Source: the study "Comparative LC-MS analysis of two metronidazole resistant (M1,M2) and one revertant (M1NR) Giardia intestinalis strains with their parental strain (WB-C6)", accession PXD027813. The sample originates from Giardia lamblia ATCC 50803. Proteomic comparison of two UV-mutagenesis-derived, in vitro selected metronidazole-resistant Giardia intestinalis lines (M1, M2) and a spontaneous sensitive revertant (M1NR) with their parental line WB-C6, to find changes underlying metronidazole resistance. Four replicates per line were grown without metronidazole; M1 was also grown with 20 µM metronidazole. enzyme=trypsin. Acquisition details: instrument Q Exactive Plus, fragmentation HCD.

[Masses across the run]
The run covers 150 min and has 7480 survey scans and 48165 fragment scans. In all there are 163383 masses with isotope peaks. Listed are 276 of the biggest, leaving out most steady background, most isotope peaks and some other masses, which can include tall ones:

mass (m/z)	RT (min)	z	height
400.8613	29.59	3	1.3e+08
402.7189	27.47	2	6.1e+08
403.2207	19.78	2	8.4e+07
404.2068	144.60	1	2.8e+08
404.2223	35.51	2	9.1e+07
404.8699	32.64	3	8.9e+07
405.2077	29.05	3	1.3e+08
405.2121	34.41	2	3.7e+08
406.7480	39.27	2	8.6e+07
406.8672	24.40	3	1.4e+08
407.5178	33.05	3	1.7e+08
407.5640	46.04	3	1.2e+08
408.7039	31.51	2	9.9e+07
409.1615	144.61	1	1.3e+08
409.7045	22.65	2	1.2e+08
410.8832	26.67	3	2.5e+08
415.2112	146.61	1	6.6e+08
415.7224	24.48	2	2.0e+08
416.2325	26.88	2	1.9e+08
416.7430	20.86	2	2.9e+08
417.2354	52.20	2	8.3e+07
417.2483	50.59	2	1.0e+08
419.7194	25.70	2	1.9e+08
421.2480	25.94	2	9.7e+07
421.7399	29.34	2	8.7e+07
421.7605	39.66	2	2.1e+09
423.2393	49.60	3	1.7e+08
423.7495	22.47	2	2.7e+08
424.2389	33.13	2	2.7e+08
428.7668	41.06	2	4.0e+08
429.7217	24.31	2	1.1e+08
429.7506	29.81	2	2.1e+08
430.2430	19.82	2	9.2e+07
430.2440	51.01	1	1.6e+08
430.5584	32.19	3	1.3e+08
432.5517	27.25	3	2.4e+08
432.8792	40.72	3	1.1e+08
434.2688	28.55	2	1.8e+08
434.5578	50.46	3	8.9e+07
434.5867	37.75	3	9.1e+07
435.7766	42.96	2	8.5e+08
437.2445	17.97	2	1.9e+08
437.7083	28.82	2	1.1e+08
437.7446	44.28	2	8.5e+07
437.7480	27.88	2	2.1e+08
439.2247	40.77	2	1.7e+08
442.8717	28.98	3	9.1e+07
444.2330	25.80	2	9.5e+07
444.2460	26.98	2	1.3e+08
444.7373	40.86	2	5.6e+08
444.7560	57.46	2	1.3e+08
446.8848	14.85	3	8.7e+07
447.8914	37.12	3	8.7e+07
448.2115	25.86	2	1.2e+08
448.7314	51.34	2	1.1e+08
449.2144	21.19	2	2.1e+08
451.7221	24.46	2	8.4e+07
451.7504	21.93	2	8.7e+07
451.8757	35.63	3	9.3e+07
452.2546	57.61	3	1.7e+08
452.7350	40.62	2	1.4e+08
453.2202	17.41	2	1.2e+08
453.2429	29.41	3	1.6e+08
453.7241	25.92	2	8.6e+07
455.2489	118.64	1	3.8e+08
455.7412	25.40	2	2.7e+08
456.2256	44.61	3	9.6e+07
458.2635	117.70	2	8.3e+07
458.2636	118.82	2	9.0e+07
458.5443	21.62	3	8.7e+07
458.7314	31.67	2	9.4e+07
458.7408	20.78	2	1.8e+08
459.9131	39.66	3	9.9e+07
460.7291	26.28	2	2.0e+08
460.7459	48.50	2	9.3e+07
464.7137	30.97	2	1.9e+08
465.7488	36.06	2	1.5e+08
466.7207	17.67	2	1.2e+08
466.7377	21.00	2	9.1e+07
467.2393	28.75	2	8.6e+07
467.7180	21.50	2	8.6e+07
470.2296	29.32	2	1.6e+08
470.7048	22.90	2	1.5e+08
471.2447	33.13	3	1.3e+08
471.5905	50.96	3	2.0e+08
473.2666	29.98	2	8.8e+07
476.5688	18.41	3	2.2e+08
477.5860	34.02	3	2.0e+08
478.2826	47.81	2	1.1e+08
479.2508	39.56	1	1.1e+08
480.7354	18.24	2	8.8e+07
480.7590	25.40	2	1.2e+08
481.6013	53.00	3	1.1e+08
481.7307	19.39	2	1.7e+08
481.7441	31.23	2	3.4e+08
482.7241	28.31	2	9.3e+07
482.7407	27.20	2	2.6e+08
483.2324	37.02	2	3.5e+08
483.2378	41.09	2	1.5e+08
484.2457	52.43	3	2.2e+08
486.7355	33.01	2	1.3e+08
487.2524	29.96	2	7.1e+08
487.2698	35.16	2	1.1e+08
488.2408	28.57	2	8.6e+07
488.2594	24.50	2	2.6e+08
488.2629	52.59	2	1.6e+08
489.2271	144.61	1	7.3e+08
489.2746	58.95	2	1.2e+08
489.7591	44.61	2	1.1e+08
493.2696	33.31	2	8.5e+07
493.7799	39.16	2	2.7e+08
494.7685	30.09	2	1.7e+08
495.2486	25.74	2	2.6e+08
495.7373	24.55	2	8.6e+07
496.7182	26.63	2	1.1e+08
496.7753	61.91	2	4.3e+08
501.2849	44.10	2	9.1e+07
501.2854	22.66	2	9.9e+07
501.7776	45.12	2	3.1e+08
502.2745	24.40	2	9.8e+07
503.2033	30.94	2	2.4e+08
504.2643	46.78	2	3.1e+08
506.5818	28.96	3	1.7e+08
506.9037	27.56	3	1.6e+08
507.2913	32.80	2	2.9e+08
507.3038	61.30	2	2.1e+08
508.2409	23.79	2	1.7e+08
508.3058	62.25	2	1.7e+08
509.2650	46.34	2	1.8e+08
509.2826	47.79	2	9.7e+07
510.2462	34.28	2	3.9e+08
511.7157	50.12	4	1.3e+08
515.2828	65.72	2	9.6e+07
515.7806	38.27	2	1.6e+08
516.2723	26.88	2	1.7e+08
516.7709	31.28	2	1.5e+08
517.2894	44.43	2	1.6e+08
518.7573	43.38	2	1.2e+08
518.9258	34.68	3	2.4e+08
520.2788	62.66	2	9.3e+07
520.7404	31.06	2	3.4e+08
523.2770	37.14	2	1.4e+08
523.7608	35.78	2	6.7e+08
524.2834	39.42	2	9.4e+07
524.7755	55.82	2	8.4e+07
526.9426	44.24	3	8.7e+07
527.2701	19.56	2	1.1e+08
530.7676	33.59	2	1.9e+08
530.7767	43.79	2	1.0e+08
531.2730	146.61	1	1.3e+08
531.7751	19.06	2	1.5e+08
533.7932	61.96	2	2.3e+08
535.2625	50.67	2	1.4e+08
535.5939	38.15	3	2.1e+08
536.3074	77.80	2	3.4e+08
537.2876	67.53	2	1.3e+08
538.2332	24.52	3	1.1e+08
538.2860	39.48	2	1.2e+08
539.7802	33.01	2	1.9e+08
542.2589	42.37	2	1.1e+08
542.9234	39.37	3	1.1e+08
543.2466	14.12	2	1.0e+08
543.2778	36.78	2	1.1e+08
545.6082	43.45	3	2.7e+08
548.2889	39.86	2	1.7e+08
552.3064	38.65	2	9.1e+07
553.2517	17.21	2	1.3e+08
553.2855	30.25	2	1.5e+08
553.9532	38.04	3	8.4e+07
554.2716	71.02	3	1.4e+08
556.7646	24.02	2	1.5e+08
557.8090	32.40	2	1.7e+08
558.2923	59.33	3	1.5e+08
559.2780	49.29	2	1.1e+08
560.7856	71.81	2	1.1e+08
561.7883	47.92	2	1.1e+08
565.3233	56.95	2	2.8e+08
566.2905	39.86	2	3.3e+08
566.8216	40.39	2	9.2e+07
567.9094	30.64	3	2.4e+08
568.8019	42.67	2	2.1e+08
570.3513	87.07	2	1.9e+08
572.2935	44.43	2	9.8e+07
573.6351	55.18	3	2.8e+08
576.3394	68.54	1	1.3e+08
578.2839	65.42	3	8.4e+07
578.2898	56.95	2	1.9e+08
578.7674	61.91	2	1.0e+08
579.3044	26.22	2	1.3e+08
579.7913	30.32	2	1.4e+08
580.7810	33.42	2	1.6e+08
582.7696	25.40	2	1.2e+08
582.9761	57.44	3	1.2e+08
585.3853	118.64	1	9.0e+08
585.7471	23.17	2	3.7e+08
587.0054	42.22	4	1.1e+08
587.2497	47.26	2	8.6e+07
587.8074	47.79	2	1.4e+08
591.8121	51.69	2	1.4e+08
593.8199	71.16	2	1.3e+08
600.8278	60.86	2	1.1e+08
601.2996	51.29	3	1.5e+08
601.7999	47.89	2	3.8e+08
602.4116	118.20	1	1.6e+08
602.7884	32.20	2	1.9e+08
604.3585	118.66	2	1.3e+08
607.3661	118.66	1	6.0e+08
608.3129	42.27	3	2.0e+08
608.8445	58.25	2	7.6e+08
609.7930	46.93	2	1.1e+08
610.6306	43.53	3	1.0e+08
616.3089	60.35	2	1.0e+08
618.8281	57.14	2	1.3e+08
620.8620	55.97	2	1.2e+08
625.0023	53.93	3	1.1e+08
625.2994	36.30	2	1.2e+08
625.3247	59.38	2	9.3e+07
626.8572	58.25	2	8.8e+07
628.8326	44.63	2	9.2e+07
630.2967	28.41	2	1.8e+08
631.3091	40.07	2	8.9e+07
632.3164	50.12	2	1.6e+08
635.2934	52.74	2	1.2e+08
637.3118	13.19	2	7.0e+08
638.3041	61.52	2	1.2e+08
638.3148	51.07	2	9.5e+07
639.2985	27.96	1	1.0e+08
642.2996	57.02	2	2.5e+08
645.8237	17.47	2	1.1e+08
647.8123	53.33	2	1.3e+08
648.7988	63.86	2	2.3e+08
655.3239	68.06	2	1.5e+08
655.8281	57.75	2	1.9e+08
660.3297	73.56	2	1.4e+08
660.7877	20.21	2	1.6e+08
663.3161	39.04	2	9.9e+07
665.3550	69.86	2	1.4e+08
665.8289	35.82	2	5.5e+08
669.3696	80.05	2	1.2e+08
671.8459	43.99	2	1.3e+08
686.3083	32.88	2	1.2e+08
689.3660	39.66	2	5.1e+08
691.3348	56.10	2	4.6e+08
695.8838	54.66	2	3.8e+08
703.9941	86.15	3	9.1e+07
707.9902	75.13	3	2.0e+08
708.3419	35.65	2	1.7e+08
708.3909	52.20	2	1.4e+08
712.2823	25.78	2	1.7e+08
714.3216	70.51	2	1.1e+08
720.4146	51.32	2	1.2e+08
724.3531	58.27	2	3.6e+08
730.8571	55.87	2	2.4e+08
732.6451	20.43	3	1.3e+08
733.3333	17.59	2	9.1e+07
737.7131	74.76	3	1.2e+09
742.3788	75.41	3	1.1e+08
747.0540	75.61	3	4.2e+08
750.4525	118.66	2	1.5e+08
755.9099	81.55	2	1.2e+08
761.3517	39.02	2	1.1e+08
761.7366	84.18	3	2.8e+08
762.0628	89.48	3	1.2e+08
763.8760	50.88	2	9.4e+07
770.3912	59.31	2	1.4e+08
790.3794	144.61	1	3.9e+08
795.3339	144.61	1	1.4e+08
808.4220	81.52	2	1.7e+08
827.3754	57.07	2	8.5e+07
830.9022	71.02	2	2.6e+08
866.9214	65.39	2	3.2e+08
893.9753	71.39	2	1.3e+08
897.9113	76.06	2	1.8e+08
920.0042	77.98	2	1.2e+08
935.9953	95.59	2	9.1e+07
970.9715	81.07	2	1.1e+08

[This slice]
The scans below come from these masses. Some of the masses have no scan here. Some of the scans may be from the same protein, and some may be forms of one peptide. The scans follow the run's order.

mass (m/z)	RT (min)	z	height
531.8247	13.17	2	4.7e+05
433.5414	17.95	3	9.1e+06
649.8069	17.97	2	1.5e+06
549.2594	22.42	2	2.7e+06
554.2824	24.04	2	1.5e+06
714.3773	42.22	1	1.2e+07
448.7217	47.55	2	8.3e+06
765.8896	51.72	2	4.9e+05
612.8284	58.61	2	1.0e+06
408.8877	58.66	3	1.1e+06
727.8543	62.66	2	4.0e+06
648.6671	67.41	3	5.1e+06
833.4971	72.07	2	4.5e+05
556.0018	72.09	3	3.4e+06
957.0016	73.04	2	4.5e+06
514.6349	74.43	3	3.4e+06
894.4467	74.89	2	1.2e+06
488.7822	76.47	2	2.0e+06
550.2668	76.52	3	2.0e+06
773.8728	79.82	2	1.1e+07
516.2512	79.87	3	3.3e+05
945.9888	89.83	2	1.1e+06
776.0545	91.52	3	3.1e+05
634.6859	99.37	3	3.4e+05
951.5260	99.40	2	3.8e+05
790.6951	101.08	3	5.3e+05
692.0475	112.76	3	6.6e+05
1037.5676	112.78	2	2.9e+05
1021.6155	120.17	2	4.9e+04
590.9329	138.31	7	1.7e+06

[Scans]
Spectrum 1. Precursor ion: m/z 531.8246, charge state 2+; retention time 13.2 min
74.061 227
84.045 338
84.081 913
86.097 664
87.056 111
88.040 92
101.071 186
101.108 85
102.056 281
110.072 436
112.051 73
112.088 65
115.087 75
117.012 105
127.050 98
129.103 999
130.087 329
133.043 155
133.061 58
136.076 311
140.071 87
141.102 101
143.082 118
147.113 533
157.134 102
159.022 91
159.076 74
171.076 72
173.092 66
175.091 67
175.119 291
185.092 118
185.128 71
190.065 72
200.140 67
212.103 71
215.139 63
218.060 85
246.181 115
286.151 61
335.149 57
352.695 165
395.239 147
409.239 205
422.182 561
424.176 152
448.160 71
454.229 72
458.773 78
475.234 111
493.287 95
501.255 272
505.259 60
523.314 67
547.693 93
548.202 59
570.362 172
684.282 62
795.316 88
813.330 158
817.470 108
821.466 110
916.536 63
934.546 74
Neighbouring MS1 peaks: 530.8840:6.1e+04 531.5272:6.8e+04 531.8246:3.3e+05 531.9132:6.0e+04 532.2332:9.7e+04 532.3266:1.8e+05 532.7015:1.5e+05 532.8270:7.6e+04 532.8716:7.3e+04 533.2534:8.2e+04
Peptide call: KLNHPNIVK
Match confidence: firm, 99%
Source protein: non-specific serine/threonine protein kinase (GL50803_0095593, A8B353)
Annotated peaks: 129.103 is y1-H2O, 84.081 is immonium K-NH3, 86.097 is immonium L/I, 147.113 is y1, 110.072 is immonium H, 130.087 is y1-NH3, 409.239 is b7^2+, 570.362 is y5, 352.695 is b6^2+, 246.181 is y2, 87.056 is immonium N, 821.466 is y7, 817.470 is b7, 493.287 is b4, 101.108 is a1, 458.773 is b8^2+, 934.546 is y8, 523.314 is p-NH3^2+, 916.536 is b8

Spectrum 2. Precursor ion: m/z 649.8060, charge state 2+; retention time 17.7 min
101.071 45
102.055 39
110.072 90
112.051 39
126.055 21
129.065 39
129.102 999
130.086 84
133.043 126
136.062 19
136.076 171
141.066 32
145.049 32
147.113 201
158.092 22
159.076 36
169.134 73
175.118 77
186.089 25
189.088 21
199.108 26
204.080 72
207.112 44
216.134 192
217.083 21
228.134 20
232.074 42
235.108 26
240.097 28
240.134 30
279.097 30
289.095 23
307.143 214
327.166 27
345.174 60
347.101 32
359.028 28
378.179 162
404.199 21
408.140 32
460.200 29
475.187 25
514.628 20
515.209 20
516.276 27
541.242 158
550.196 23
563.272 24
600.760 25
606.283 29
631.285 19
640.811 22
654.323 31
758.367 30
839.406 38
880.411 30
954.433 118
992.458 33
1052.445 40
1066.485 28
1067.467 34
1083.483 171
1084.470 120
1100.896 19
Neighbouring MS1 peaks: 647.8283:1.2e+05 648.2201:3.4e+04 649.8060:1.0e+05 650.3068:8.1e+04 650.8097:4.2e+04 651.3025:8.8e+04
Peptide call: SKEDGQIYAC[Carbamidomethyl]K
Match confidence: firm, 99%
Source protein: non-specific serine/threonine protein kinase (GL50803_0095593, A8B353)
Annotated peaks: 129.102 is y1-H2O, 307.143 is y2, 147.113 is y1, 216.134 is b2, 136.076 is immonium Y, 1083.483 is y9, 378.179 is y3, 541.242 is y4, 133.043 is immonium C(cam), 954.433 is y8, 130.086 is y1-NH3, 204.080 is int AC[Carbamidomethyl]-CO, 345.174 is b3, 101.071 is immonium Q, 207.112 is int YA-CO, 232.074 is int AC[Carbamidomethyl], 102.055 is immonium E, 839.406 is y7, 992.458 is b9, 654.323 is y5, 758.367 is b7, 460.200 is b4, 606.283 is y10^2+, 327.166 is b3-H2O, 199.108 is b2-NH3, 235.108 is int YA, 186.089 is int GQ, 158.092 is int GQ-CO

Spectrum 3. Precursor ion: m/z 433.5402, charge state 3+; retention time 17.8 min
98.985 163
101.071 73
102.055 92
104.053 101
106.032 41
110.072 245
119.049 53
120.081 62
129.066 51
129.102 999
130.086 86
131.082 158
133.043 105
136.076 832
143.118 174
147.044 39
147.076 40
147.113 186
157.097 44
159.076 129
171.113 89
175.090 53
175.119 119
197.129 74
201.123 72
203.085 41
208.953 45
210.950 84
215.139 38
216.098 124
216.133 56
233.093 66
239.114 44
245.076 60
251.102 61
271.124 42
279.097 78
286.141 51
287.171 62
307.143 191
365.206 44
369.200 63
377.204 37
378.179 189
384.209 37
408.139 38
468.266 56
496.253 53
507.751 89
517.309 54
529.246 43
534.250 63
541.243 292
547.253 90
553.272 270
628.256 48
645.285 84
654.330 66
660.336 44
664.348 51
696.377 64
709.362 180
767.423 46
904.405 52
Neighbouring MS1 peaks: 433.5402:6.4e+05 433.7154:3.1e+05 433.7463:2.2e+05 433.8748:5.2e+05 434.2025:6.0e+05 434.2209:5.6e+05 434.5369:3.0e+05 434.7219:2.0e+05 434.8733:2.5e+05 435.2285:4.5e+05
Same neutral mass as scan 2, in a different charge state and at about the same time. Recurring here: that scan's b2, y1, y2, y3, y4 and y5.
Peptide call: SKEDGQIYAC[Carbamidomethyl]K
Match confidence: firm, 99%
Source protein: non-specific serine/threonine protein kinase (GL50803_0095593, A8B353)
Annotated peaks: 129.102 is y1-H2O, 136.076 is immonium Y, 541.243 is y4, 307.143 is y2, 378.179 is y3, 147.113 is y1, 133.043 is immonium C(cam), 102.055 is immonium E, 130.086 is y1-NH3, 645.285 is b6, 101.071 is immonium Q, 654.330 is y5, 216.133 is b2, 904.405 is b8-NH3, 628.256 is b6-NH3, 271.124 is y4^2+

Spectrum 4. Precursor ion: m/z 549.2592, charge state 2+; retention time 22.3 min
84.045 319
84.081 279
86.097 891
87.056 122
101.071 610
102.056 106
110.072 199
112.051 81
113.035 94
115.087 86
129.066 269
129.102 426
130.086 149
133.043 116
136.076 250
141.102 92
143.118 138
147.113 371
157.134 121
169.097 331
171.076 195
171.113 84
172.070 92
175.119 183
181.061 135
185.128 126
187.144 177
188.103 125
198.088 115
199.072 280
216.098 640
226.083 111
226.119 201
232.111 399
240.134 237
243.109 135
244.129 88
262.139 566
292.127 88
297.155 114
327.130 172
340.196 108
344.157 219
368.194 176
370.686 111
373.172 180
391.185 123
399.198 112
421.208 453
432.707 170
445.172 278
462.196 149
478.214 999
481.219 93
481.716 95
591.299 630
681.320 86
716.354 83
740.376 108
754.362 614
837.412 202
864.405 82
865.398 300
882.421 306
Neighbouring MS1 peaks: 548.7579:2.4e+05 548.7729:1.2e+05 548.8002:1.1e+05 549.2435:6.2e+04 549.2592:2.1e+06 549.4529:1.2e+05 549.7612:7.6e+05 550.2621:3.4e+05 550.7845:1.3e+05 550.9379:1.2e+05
Peptide call: TNQYISEDK
Match confidence: firm, 99%
Source protein: non-specific serine/threonine protein kinase (GL50803_0095593, A8B353)
Annotated peaks: 478.214 is y4, 86.097 is immonium L/I, 216.098 is b2, 591.299 is y5, 754.362 is y6, 101.071 is immonium Q, 262.139 is y2, 129.102 is y1-H2O, 147.113 is y1, 84.045 is immonium E-H2O, 882.421 is y7, 865.398 is y7-NH3, 199.072 is b2-NH3, 84.081 is immonium K-NH3, 136.076 is immonium Y, 344.157 is b3, 373.172 is y3-H2O, 327.130 is b3-NH3, 432.707 is y7-H2O^2+, 130.086 is y1-NH3, 243.109 is int NQ, 188.103 is a2, 391.185 is y3, 87.056 is immonium N, 198.088 is b2-H2O, 102.056 is immonium E, 292.127 is int QY, 244.129 is y2-H2O, 864.405 is y7-H2O

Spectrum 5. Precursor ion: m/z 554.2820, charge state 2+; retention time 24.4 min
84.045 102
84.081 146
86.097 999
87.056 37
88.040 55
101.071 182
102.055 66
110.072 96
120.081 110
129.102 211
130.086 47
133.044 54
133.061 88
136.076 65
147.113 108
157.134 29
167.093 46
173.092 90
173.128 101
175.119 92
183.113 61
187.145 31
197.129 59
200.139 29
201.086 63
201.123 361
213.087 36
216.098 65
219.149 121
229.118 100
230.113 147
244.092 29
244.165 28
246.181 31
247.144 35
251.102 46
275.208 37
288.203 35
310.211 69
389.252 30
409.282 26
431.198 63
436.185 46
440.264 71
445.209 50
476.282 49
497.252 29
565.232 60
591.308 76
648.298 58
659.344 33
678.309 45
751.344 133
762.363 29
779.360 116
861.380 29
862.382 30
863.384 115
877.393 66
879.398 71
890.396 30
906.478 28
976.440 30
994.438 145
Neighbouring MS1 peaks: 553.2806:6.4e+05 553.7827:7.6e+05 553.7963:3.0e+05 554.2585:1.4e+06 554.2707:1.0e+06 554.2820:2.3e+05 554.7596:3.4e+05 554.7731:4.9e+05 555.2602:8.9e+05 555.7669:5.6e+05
Peptide call: SLGVYFYMK
Match confidence: speculative, 35%
Runners-up: something else (fair, 65%)
Source protein: Cell division control protein 73 C-terminal domain-containing protein (GSB_152332, V6U1Z7), if the peptide is right
Annotated peaks: 86.097 is immonium L/I, 201.123 is b2, 129.102 is y1-H2O, 84.081 is immonium K-NH3, 751.344 is y5, 120.081 is immonium F, 147.113 is y1, 173.128 is a2, 136.076 is immonium Y, 183.113 is b2-H2O, 130.086 is y1-NH3, 890.396 is y7-NH3

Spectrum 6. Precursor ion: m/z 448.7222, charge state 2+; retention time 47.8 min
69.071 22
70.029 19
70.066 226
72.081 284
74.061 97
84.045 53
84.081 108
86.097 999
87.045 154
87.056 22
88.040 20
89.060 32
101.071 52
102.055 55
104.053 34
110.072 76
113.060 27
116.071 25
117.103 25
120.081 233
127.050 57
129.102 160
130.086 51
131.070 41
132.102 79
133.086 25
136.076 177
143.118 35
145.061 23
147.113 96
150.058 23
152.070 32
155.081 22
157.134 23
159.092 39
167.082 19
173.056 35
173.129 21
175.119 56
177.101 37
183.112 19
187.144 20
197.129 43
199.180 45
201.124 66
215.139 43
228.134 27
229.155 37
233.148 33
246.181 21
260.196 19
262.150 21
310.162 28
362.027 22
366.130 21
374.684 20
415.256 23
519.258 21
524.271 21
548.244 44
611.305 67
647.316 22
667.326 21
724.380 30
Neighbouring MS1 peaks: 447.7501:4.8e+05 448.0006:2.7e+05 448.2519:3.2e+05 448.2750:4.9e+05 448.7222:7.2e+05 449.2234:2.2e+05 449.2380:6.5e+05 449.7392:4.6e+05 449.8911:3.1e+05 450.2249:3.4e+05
Peptide call: GDLSDYVK
Match confidence: firm, 98%
Source protein: non-specific serine/threonine protein kinase (GL50803_0095593, A8B353)
Annotated peaks: 86.097 is immonium L/I, 72.081 is immonium V, 136.076 is immonium Y, 129.102 is y1-H2O, 84.081 is immonium K-NH3, 147.113 is y1, 611.305 is y5, 201.124 is int LS, 130.086 is y1-NH3, 229.155 is y2-NH3, 173.056 is b2, 724.380 is y6, 145.061 is a2, 173.129 is int LS-CO, 246.181 is y2, 366.130 is int SDY, 524.271 is y4, 88.040 is immonium D, 183.112 is int LS-H2O

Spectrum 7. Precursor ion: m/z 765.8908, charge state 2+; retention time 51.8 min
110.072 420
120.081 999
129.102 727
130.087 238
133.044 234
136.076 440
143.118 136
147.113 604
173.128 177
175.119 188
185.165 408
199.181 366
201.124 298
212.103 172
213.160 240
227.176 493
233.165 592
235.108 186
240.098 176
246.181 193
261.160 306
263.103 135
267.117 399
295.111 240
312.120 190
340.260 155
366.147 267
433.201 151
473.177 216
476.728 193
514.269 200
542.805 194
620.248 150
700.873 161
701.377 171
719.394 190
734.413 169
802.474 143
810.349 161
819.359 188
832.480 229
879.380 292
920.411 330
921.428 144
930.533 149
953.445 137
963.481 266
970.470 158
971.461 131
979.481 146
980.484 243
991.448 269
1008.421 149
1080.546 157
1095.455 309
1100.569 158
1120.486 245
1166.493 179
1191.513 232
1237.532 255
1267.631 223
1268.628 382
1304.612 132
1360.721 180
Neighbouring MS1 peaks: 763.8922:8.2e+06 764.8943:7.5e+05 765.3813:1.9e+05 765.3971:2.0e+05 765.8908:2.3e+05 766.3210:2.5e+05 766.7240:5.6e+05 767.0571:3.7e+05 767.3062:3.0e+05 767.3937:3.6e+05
Peptide call: LLLAEATSQDEQGR
Match confidence: firm, 99%
Source protein: Kinase, NEK (GL50803_003449, A8BHR8)
Annotated peaks: 227.176 is b2, 199.181 is a2, 920.411 is y8, 991.448 is y9, 1120.486 is y10, 1191.513 is y11, 819.359 is y7, 175.119 is y1, 340.260 is b3, 1304.612 is y12

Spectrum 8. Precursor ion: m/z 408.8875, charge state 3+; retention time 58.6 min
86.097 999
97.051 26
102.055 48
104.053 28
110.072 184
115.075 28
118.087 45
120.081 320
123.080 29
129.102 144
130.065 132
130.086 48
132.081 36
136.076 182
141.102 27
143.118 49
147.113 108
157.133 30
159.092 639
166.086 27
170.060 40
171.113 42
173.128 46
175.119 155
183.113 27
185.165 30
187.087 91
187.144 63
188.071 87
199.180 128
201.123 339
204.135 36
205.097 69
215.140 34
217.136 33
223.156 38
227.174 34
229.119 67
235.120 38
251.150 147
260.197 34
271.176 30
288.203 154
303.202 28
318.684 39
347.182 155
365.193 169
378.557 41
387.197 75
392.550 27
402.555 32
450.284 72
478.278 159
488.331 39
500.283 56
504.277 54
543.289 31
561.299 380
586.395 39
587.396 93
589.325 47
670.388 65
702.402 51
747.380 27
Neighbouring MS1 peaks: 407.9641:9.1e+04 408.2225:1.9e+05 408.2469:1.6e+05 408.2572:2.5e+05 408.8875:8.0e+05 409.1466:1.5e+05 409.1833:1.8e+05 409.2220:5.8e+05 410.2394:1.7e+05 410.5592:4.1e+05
Peptide call: HLNIWGSELR
Match confidence: firm, 99%
Source protein: Leucine rich repeat protein (GL50803_0016891, A8BG80)
Annotated peaks: 86.097 is immonium L/I, 159.092 is immonium W, 561.299 is y5, 110.072 is immonium H, 365.193 is b3, 478.278 is b4, 175.119 is y1, 347.182 is b3-H2O, 288.203 is y2, 251.150 is b2, 450.284 is a4, 504.277 is y4, 102.055 is immonium E, 223.156 is a2, 543.289 is y5-H2O, 271.176 is y2-NH3, 747.380 is y6

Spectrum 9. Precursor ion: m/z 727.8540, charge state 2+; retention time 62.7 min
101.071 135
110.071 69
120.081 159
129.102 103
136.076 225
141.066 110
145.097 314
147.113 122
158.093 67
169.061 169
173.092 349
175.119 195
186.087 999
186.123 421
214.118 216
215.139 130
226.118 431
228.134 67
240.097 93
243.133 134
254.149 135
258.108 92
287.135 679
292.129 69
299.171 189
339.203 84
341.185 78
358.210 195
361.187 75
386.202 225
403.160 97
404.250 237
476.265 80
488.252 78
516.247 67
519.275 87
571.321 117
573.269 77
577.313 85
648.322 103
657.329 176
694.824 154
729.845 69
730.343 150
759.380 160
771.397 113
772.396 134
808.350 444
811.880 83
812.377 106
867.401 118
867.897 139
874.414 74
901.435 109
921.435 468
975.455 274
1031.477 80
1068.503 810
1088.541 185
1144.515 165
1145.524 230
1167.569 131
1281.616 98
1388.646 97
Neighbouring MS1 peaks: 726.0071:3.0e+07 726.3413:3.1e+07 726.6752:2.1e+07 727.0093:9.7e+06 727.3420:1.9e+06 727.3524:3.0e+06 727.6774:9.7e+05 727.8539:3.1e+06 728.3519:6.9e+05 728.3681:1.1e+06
Peptide call: TANVFLC[Carbamidomethyl]EDGSIK selected as M+1
Match confidence: firm, 99%
Source protein: non-specific serine/threonine protein kinase (GL50803_0095593, A8B353)
Annotated peaks: 1068.503 is y9, 287.135 is b3, 921.435 is y8, 808.350 is y7, 173.092 is b2, 145.097 is a2, 404.250 is y4, 386.202 is b4, 358.210 is a4, 120.081 is immonium F, 1167.569 is y10, 147.113 is y1, 648.322 is y6, 129.102 is y1-H2O, 1281.616 is y11, 519.275 is y5, 361.187 is int NVF, 516.247 is b5-NH3

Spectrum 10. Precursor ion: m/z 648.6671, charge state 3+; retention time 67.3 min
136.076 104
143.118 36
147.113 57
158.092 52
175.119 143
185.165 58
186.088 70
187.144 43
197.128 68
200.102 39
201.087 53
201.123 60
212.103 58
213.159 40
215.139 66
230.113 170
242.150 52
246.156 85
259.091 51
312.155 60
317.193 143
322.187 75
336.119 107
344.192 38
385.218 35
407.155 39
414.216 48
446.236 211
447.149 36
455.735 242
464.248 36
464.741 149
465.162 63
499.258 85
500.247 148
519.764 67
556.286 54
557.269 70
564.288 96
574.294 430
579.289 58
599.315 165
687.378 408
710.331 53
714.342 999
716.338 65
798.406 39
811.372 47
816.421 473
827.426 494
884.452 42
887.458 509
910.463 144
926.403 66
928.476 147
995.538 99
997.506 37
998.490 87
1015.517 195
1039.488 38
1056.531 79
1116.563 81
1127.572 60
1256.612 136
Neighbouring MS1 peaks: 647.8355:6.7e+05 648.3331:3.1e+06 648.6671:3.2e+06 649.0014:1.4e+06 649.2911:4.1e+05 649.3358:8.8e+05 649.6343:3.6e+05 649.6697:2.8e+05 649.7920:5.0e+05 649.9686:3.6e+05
Peptide call: RLDDVDITQAEIQEAAR selected as M+1
Match confidence: firm, 99%
Source protein: Leucine rich repeat protein (GL50803_0016891, A8BG80)
Annotated peaks: 714.342 is b6, 887.458 is y8, 827.426 is b7, 816.421 is y7, 574.294 is y5, 687.378 is y6, 455.735 is b8-H2O^2+, 446.236 is y4, 1015.517 is y9, 230.113 is int TQ, 599.315 is b5, 464.741 is b8^2+, 500.247 is b4, 928.476 is b8, 910.463 is b8-H2O, 175.119 is y1, 317.193 is y3, 1256.612 is b11, 564.288 is b10^2+, 998.490 is y9-NH3, 246.156 is y2, 499.258 is y9-H2O^2+, 1116.563 is y10, 1056.531 is b9, 557.269 is y5-NH3, 197.128 is int IT-H2O, 519.764 is b9-H2O^2+, 215.139 is int IT, 1127.572 is b10, 212.103 is int TQ-H2O, 556.286 is y5-H2O, 201.087 is int AE, 242.150 is int IQ, 158.092 is y1-NH3, 414.216 is b7^2+, 187.144 is int IT-CO, 798.406 is y7-H2O, 200.102 is int QA, 344.192 is y6^2+, 997.506 is y9-H2O, 385.218 is b3

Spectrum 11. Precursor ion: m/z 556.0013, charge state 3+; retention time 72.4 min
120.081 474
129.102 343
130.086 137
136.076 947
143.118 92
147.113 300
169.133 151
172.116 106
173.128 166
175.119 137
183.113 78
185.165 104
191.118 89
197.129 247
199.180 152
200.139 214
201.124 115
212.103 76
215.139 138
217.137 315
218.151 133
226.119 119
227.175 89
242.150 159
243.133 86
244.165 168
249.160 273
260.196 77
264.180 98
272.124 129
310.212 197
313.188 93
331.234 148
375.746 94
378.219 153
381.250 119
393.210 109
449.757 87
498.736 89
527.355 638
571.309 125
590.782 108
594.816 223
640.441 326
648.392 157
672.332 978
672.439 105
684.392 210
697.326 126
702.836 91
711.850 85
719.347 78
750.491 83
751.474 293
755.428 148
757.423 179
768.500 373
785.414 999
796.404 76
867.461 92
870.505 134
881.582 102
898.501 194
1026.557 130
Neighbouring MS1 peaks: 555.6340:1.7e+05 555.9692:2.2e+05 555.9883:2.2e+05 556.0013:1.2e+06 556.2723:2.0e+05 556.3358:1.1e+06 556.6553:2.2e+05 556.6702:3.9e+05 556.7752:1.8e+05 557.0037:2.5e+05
Peptide call: RPSTTELIQLPVIAK
Match confidence: firm, 99%
Source protein: non-specific serine/threonine protein kinase (GL50803_0095593, A8B353)
Annotated peaks: 785.414 is b7, 672.332 is b6, 527.355 is y5, 768.500 is y7, 129.102 is y1-H2O, 640.441 is y6, 147.113 is y1, 751.474 is y7-NH3, 197.129 is int PV, 200.139 is y2-H2O, 310.212 is int LPV, 898.501 is b8, 757.423 is a7, 242.150 is int IQ, 199.180 is int LI-CO, 169.133 is int PV-CO, 331.234 is y3, 215.139 is int EL-CO, 130.086 is y1-NH3, 870.505 is a8, 218.151 is y2, 1026.557 is b9, 381.250 is int PVIA, 201.124 is y2-NH3, 393.210 is b7^2+, 881.582 is y8, 264.180 is y5^2+, 227.175 is int LI, 449.757 is b8^2+, 243.133 is int EL

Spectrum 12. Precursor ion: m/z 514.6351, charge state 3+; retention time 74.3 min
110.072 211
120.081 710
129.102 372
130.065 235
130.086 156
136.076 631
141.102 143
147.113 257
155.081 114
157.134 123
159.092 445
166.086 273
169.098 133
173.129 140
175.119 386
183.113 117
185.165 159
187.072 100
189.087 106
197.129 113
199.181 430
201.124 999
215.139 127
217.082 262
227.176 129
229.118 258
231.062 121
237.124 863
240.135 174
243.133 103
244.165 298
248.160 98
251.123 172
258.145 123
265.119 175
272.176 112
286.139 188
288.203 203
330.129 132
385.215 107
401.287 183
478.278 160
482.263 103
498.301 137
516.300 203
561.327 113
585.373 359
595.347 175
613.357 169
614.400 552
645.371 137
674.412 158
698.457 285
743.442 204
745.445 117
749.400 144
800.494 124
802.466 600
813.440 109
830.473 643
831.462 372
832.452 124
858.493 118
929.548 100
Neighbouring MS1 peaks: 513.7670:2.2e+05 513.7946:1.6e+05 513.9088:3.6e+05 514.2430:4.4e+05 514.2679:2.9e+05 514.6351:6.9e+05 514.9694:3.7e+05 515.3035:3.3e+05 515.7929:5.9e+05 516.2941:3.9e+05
Peptide call: EKELLVSEVNLLR
Match confidence: firm, 99%
Source protein: non-specific serine/threonine protein kinase (GL50803_0095593, A8B353)
Annotated peaks: 830.473 is y7, 614.400 is y5, 175.119 is y1, 743.442 is y6, 288.203 is y2, 401.287 is y3, 595.347 is b5-H2O, 240.135 is b2-H2O, 613.357 is b5, 498.301 is y4-NH3, 258.145 is b2, 813.440 is y7-NH3, 482.263 is b4-H2O, 929.548 is y8

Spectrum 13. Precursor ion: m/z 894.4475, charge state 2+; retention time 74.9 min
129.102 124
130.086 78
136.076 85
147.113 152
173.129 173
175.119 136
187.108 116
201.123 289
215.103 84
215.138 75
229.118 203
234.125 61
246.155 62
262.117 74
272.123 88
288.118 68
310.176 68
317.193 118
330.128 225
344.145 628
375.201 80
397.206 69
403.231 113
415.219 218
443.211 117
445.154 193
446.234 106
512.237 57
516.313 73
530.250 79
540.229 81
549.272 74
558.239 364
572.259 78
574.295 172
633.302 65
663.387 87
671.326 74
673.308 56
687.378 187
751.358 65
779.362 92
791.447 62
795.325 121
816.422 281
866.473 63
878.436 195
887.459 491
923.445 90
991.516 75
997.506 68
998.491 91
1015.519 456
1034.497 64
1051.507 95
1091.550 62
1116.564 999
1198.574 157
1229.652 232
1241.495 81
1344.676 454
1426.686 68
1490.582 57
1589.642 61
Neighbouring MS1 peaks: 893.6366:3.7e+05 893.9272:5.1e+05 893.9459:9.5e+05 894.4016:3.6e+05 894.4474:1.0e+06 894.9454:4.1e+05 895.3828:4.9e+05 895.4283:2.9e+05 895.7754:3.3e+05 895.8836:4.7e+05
Peptide call: LDDVDITQAEIQEAAR selected as M+1
Match confidence: firm, 99%
Source protein: Leucine rich repeat protein (GL50803_0016891, A8BG80)
Annotated peaks: 1116.564 is y10, 344.145 is b3, 887.459 is y8, 1015.519 is y9, 1344.676 is y12, 558.239 is b5, 201.123 is a2, 816.422 is y7, 1229.652 is y11, 330.128 is int DDV, 415.219 is a4, 229.118 is b2, 445.154 is int DDVD, 687.378 is y6, 574.295 is y5, 175.119 is y1, 317.193 is y3, 443.211 is b4, 187.108 is int DV-CO, 446.234 is y4, 998.491 is y9-NH3, 272.123 is int EAA, 215.103 is int DV, 540.229 is b5-H2O, 530.250 is a5, 215.138 is int IT, 671.326 is b6, 997.506 is y9-H2O, 246.155 is y2

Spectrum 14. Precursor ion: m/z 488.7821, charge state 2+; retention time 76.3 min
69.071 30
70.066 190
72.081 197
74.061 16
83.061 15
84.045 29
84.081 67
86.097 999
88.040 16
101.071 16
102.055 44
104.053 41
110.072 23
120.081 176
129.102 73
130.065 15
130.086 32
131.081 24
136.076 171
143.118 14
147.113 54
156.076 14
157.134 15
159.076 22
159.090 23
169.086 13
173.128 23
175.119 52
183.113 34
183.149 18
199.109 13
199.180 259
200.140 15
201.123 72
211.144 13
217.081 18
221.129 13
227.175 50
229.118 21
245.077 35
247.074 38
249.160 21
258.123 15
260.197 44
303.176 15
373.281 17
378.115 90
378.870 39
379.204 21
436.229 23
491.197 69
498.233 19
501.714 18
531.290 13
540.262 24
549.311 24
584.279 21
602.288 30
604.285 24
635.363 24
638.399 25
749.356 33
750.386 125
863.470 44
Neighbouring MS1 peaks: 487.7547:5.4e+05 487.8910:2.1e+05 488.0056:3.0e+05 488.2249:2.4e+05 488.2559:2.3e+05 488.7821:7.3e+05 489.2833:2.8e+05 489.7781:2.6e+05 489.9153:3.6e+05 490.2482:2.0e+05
Peptide call: IIDMMLIK
Match confidence: firm, 99%
Source protein: non-specific serine/threonine protein kinase (GL50803_0095593, A8B353)
Annotated peaks: 86.097 is immonium L/I, 199.180 is a2, 750.386 is y6, 378.115 is int DMM, 129.102 is y1-H2O, 201.123 is int ID-CO, 491.197 is int IDMM, 84.081 is immonium K-NH3, 147.113 is y1, 227.175 is b2, 260.197 is y2, 863.470 is y7, 104.053 is immonium M, 247.074 is int DM, 130.086 is y1-NH3, 604.285 is b5, 635.363 is y5, 229.118 is int ID, 373.281 is y3, 88.040 is immonium D

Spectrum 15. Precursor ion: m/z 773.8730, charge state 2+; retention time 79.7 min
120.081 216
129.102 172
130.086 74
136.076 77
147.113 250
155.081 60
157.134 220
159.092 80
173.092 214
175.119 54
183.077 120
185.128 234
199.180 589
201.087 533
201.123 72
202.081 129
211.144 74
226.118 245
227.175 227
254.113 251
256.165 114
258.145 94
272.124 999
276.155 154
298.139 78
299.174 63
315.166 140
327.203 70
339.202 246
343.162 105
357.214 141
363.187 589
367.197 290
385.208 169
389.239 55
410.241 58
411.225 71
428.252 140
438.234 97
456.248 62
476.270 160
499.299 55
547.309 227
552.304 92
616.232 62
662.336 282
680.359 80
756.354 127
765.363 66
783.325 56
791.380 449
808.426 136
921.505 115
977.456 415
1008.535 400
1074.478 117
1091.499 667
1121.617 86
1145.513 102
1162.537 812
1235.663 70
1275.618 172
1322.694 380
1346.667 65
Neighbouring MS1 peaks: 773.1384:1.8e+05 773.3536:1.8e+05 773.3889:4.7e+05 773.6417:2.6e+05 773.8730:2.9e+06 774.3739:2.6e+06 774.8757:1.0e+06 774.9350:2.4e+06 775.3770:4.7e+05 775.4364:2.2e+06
Peptide call: EAALANWEDAISEK
Match confidence: firm, 99%
Source protein: non-specific serine/threonine protein kinase (GL50803_0095593, A8B353)
Annotated peaks: 272.124 is b3, 1162.537 is y10, 1091.499 is y9, 363.187 is y3, 201.087 is b2, 791.380 is y7, 977.456 is y8, 367.197 is b4-H2O, 662.336 is y6, 254.113 is b3-H2O, 147.113 is y1, 185.128 is int AL, 547.309 is y5, 157.134 is int AL-CO, 173.092 is a2, 129.102 is y1-H2O, 1275.618 is y11, 385.208 is b4, 476.270 is y4, 276.155 is y2, 357.214 is a4, 428.252 is a5, 183.077 is b2-H2O, 1074.478 is y9-NH3, 256.165 is int AAL, 1145.513 is y10-NH3, 438.234 is b5-H2O, 258.145 is y2-H2O, 159.092 is immonium W, 130.086 is y1-NH3, 201.123 is int IS, 327.203 is int AALA, 765.363 is p-NH3^2+, 1346.667 is y12, 299.174 is int LAN, 456.248 is b5

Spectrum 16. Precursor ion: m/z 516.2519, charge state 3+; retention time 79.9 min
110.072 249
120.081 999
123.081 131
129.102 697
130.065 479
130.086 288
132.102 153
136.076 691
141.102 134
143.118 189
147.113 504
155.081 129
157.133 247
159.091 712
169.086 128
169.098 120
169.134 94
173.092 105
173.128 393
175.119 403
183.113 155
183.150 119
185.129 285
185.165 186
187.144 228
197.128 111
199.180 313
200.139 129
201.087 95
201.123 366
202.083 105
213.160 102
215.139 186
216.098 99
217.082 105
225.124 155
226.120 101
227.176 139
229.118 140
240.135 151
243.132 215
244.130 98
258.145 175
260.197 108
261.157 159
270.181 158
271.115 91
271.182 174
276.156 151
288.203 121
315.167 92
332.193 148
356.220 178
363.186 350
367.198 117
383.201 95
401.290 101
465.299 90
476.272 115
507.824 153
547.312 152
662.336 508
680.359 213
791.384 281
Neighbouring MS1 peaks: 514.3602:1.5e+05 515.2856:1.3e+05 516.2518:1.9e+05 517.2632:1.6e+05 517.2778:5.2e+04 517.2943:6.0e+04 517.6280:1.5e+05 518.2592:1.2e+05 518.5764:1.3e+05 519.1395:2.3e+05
The same neutral mass as scan 15, in a different charge state and at about the same time. Shared peaks include that scan's b2, y1, y2, y3, y4, y5, y6 and y7.
Peptide call: EAALANWEDAISEK
Match confidence: firm, 99%
Source protein: non-specific serine/threonine protein kinase (GL50803_0095593, A8B353)
Annotated peaks: 159.091 is immonium W, 129.102 is y1-H2O, 662.336 is y6, 147.113 is y1, 363.186 is y3, 130.086 is y1-NH3, 791.384 is y7, 258.145 is y2-H2O, 547.312 is y5, 276.156 is y2, 367.198 is b4-H2O, 476.272 is y4, 173.092 is a2, 244.130 is a3, 201.087 is b2

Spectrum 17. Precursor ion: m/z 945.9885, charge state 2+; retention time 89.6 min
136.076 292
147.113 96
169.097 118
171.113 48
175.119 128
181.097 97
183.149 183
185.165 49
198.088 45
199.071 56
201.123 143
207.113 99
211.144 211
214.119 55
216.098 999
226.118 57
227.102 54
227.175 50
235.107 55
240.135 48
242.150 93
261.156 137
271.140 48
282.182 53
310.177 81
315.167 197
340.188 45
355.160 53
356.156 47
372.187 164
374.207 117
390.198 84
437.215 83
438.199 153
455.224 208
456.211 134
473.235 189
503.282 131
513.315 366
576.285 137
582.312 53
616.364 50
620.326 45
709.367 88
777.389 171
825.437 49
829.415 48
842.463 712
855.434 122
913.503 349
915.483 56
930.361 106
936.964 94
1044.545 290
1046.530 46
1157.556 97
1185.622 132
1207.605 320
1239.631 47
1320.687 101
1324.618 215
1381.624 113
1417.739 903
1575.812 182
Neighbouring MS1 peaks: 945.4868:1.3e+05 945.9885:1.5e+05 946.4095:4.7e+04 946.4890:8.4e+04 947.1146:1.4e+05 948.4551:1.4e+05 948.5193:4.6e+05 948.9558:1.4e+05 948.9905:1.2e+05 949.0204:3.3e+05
Peptide call: TNVGTPLYMAPELLENK selected as M+1
Match confidence: firm, 99%
Source protein: non-specific serine/threonine protein kinase (GL50803_0095593, A8B353)
Annotated peaks: 216.098 is b2, 1417.739 is y12, 842.463 is y7, 913.503 is y8, 1207.605 is y10, 136.076 is immonium Y, 1044.545 is y9, 211.144 is int PL, 455.224 is b5-H2O, 315.167 is b3, 473.235 is b5, 183.149 is int PL-CO, 1575.812 is y14, 372.187 is b4, 576.285 is int PLYMA, 261.156 is y2, 456.211 is b5-NH3, 503.282 is y4, 169.097 is int AP, 374.207 is int PLY, 1320.687 is y11, 147.113 is y1, 709.367 is y12^2+, 390.198 is y3, 199.071 is b2-NH3, 214.119 is int NV, 227.102 is int PE, 355.160 is b4-NH3, 582.312 is int PELLE, 227.175 is int LL, 616.364 is y5, 825.437 is y7-NH3, 829.415 is b8-NH3, 271.140 is int NVG, 340.188 is int PEL, 198.088 is b2-H2O

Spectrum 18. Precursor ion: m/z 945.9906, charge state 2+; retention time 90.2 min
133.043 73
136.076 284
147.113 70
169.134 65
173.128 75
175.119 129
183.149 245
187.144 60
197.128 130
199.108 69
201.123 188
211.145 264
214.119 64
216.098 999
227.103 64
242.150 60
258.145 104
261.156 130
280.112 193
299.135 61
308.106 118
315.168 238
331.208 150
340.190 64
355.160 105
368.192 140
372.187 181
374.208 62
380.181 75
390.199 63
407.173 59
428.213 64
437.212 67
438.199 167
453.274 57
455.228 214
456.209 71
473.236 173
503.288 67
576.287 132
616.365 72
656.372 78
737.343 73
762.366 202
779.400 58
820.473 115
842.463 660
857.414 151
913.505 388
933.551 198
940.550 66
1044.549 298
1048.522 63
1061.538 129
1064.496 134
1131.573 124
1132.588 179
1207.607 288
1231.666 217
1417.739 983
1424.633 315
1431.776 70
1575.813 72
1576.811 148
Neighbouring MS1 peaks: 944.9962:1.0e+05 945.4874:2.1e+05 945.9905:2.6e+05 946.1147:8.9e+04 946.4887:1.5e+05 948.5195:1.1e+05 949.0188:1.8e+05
Peptide call: TNVGTPLYMAPELLENK selected as M+1
Match confidence: firm, 99%
Source protein: non-specific serine/threonine protein kinase (GL50803_0095593, A8B353)
Annotated peaks: 216.098 is b2, 1417.739 is y12, 842.463 is y7, 913.505 is y8, 1044.549 is y9, 1207.607 is y10, 136.076 is immonium Y, 211.145 is int PL, 183.149 is int PL-CO, 315.168 is b3, 455.228 is b5-H2O, 372.187 is b4, 473.236 is b5, 1576.811 is y14 M+1, 576.287 is int PLYMA, 261.156 is y2, 355.160 is b4-NH3, 258.145 is int VGT, 616.365 is y5, 1575.813 is y14, 456.209 is b5-NH3, 147.113 is y1, 199.108 is int TP, 503.288 is y4, 214.119 is int NV, 340.190 is int PEL, 227.103 is int PE, 390.199 is y3, 1048.522 is b10, 374.208 is int PLY, 779.400 is y14-H2O^2+, 453.274 is int PELL

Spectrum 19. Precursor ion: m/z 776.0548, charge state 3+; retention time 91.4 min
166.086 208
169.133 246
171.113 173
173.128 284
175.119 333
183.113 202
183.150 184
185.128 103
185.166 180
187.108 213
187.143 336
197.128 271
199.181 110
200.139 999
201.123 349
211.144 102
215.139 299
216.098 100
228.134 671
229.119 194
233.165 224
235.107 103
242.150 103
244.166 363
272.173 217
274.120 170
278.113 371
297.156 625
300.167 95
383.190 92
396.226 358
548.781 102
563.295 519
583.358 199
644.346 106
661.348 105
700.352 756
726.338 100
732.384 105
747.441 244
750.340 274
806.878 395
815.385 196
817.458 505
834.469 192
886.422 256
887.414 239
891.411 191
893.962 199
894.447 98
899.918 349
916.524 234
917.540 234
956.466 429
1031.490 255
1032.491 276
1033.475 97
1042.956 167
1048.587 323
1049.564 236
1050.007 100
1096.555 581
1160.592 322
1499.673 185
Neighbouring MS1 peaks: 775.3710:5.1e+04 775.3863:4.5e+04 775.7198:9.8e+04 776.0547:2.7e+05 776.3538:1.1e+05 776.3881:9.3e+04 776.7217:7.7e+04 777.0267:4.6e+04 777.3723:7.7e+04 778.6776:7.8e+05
Peptide call: NLSVLWLC[Carbamidomethyl]ENPIADHPQYR selected as M+1
Match confidence: firm, 99%
Source protein: Leucine rich repeat protein (GL50803_0016891, A8BG80)
Annotated peaks: 200.139 is a2, 700.352 is y5, 228.134 is b2, 297.156 is b3-H2O, 1096.555 is y9, 563.295 is y4, 956.466 is y15^2+, 806.878 is y13^2+, 396.226 is b4-H2O, 899.918 is y14^2+, 201.123 is int LS, 175.119 is y1, 173.128 is int LS-CO, 750.340 is y12^2+, 886.422 is y7, 187.108 is int SV, 183.113 is int LS-H2O, 815.385 is y6, 891.411 is y14-NH3^2+, 1499.673 is y12, 183.150 is int PI-CO, 274.120 is int LC[Carbamidomethyl], 185.128 is int IA, 548.781 is y9^2+, 211.144 is int PI

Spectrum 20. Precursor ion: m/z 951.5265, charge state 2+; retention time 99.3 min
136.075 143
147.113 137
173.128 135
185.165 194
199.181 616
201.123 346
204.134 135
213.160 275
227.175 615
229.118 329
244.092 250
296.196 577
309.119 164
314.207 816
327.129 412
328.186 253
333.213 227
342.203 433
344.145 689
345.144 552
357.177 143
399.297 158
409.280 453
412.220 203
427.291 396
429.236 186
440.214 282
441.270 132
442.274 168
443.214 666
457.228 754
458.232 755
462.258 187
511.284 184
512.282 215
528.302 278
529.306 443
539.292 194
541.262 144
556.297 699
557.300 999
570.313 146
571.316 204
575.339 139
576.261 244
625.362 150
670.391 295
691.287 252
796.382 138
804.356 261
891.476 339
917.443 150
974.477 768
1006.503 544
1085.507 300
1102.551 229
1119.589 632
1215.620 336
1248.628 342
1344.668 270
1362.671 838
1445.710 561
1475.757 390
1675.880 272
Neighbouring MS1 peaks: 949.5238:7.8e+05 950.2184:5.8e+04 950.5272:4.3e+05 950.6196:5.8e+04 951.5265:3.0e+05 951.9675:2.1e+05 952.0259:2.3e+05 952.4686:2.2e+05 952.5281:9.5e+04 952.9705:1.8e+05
Peptide call: IISLLNELDSTQLESVK
Match confidence: firm, 99%
Source protein: Leucine rich repeat protein (GL50803_0016891, A8BG80)
Annotated peaks: 1362.671 is y12, 314.207 is b3, 1119.589 is y10, 199.181 is a2, 227.175 is b2, 296.196 is b3-H2O, 1006.503 is y9, 409.280 is b4-H2O, 427.291 is b4, 1475.757 is y13, 1248.628 is y11, 891.476 is y8, 1675.880 is y15, 1344.668 is y12-H2O, 333.213 is y3, 462.258 is y4, 429.236 is int LESV, 399.297 is a4, 357.177 is int LNE, 575.339 is y5, 147.113 is y1

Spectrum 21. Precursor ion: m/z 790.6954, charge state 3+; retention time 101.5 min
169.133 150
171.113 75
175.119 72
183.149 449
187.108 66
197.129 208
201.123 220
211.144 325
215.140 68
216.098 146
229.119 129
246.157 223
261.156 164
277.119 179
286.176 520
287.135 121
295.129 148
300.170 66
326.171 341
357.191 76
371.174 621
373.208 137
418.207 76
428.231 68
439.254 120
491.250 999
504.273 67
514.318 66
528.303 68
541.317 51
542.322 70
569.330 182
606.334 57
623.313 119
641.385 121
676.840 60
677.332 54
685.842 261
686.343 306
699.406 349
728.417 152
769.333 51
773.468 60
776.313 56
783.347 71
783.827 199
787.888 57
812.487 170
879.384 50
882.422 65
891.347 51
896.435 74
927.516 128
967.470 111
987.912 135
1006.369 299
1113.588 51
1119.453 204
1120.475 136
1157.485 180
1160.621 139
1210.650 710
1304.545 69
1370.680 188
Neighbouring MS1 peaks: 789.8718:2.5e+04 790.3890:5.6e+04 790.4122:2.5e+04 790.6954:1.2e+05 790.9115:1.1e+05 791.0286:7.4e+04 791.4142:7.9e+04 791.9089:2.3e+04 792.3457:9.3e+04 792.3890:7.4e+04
Peptide call: [Acetyl]-SDPTIHDAYDFVAIC[Carbamidomethyl]GAGSFGK
Match confidence: good, 90%
Source protein: non-specific serine/threonine protein kinase (GL50803_0095593, A8B353)
Annotated peaks: 1157.485 is b10, 623.313 is y7, 967.470 is y10, 896.435 is y9, 783.347 is y8, 1304.545 is b11, 187.108 is y2-NH3, 879.384 is b8

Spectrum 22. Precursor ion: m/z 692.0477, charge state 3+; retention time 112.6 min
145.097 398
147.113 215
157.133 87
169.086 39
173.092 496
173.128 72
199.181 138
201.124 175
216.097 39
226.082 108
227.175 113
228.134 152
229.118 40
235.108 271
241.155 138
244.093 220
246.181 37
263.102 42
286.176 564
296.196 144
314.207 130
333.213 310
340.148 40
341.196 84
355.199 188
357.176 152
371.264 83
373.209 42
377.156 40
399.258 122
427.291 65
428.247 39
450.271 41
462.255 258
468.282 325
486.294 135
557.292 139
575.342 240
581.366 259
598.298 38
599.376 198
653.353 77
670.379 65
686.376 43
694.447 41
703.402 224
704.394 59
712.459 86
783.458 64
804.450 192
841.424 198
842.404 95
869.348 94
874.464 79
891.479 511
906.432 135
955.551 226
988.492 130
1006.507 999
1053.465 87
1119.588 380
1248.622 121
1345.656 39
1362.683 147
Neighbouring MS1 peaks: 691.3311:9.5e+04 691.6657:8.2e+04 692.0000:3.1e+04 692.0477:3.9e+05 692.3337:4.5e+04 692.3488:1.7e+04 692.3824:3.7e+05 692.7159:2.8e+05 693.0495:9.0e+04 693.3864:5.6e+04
Relative to scan 20, this peptide measures about 172.08 Da heavier. Shared peaks include scan 20's y3, y4, y5, y8, y9, y10, y11 and y12. Moved by the same mass: scan 20's b2 to 399.258 (b4 here), b3 to 486.294 (b5 here), b4 to 599.376 (b6 here).
Peptide call: TAIISLLNELDSTQLESVK
Match confidence: firm, 99%
Source protein: Leucine rich repeat protein (GL50803_0016891, A8BG80)
Annotated peaks: 1006.507 is y9, 286.176 is b3, 891.479 is y8, 173.092 is b2, 145.097 is a2, 1119.588 is y10, 468.282 is b5-H2O, 333.213 is y3, 581.366 is b6-H2O, 462.255 is y4, 575.342 is y5, 955.551 is b9, 703.402 is y6, 244.093 is int NE, 147.113 is y1, 599.376 is b6, 804.450 is y7, 201.124 is int IS, 228.134 is int LN, 357.176 is int LNE, 1362.683 is y12, 296.196 is int IIS-H2O, 199.181 is int II-CO, 486.294 is b5, 314.207 is int IIS, 988.492 is y9-H2O, 399.258 is b4, 1248.622 is y11, 227.175 is int II, 226.082 is int NE-H2O, 712.459 is b7, 371.264 is a4, 173.128 is int IS-CO, 427.291 is int IISL, 686.376 is p-NH3^3+, 694.447 is b7-H2O, 229.118 is int LD, 216.097 is int NE-CO, 1345.656 is y12-NH3, 428.247 is int SLLN, 246.181 is y2

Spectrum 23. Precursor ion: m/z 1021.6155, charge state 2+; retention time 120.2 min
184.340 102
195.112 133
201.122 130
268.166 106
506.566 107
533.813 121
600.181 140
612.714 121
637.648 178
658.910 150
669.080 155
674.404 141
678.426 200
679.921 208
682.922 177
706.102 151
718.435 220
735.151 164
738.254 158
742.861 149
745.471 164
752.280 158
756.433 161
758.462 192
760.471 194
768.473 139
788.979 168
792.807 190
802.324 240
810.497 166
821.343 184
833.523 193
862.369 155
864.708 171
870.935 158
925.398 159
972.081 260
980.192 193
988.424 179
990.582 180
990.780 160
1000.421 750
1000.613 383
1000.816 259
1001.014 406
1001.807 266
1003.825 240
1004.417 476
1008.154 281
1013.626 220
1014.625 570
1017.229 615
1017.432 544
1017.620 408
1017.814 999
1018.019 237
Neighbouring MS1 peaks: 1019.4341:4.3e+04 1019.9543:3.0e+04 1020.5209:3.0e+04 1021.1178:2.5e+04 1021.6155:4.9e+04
Peptide call: unassigned

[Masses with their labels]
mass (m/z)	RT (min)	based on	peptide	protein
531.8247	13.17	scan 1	KLNHPNIVK	non-specific serine/threonine protein kinase (A8B353)
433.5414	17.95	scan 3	SKEDGQIYAC[Carbamidomethyl]K	non-specific serine/threonine protein kinase (A8B353)
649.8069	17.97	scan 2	SKEDGQIYAC[Carbamidomethyl]K	non-specific serine/threonine protein kinase (A8B353)
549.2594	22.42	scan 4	TNQYISEDK	non-specific serine/threonine protein kinase (A8B353)
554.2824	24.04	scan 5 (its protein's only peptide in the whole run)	SLGVYFYMK (only a guess)	Cell division control protein 73 C-terminal domain-containing protein (V6U1Z7), if the peptide is right (rests on one peptide)
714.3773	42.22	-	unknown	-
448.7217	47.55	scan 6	GDLSDYVK	non-specific serine/threonine protein kinase (A8B353)
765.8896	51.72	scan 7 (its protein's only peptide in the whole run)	LLLAEATSQDEQGR	Kinase, NEK (A8BHR8) (rests on one peptide)
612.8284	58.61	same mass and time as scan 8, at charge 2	HLNIWGSELR	Leucine rich repeat protein (A8BG80)
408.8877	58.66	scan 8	HLNIWGSELR	Leucine rich repeat protein (A8BG80)
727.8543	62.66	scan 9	TANVFLC[Carbamidomethyl]EDGSIK selected as M+1	non-specific serine/threonine protein kinase (A8B353)
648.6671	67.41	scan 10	RLDDVDITQAEIQEAAR selected as M+1	Leucine rich repeat protein (A8BG80)
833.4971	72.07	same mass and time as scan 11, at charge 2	RPSTTELIQLPVIAK	non-specific serine/threonine protein kinase (A8B353)
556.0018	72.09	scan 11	RPSTTELIQLPVIAK	non-specific serine/threonine protein kinase (A8B353)
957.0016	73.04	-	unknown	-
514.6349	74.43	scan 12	EKELLVSEVNLLR	non-specific serine/threonine protein kinase (A8B353)
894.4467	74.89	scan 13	LDDVDITQAEIQEAAR selected as M+1	Leucine rich repeat protein (A8BG80)
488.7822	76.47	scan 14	IIDMMLIK	non-specific serine/threonine protein kinase (A8B353)
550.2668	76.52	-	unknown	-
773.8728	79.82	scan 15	EAALANWEDAISEK	non-specific serine/threonine protein kinase (A8B353)
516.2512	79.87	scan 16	EAALANWEDAISEK	non-specific serine/threonine protein kinase (A8B353)
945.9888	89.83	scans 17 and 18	TNVGTPLYMAPELLENK selected as M+1	non-specific serine/threonine protein kinase (A8B353)
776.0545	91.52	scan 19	NLSVLWLC[Carbamidomethyl]ENPIADHPQYR selected as M+1	Leucine rich repeat protein (A8BG80)
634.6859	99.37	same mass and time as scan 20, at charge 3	IISLLNELDSTQLESVK	Leucine rich repeat protein (A8BG80)
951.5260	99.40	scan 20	IISLLNELDSTQLESVK	Leucine rich repeat protein (A8BG80)
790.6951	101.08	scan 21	[Acetyl]-SDPTIHDAYDFVAIC[Carbamidomethyl]GAGSFGK	non-specific serine/threonine protein kinase (A8B353)
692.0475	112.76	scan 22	TAIISLLNELDSTQLESVK	Leucine rich repeat protein (A8BG80)
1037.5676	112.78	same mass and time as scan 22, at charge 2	TAIISLLNELDSTQLESVK	Leucine rich repeat protein (A8BG80)
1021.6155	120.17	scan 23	unknown	-
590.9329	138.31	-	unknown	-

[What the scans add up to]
- Scans 1, 2, 3, 4, 6, 9, 11, 12, 14, 15, 16, 17, 18 and 21: 11 peptides of non-specific serine/threonine protein kinase (GL50803_0095593, A8B353). These scans cover residues 2-23, 29-39, 50-71, 94-101, 106-114, 150-162, 180-196, 252-259, 264-278 and 349-362 of its 376 residues.
- Scans 8, 10, 13, 19, 20 and 22: 6 peptides of Leucine rich repeat protein (GL50803_0016891, A8BG80). These scans cover residues 23-32, 89-107, 119-135 and 233-251 of its 261 residues.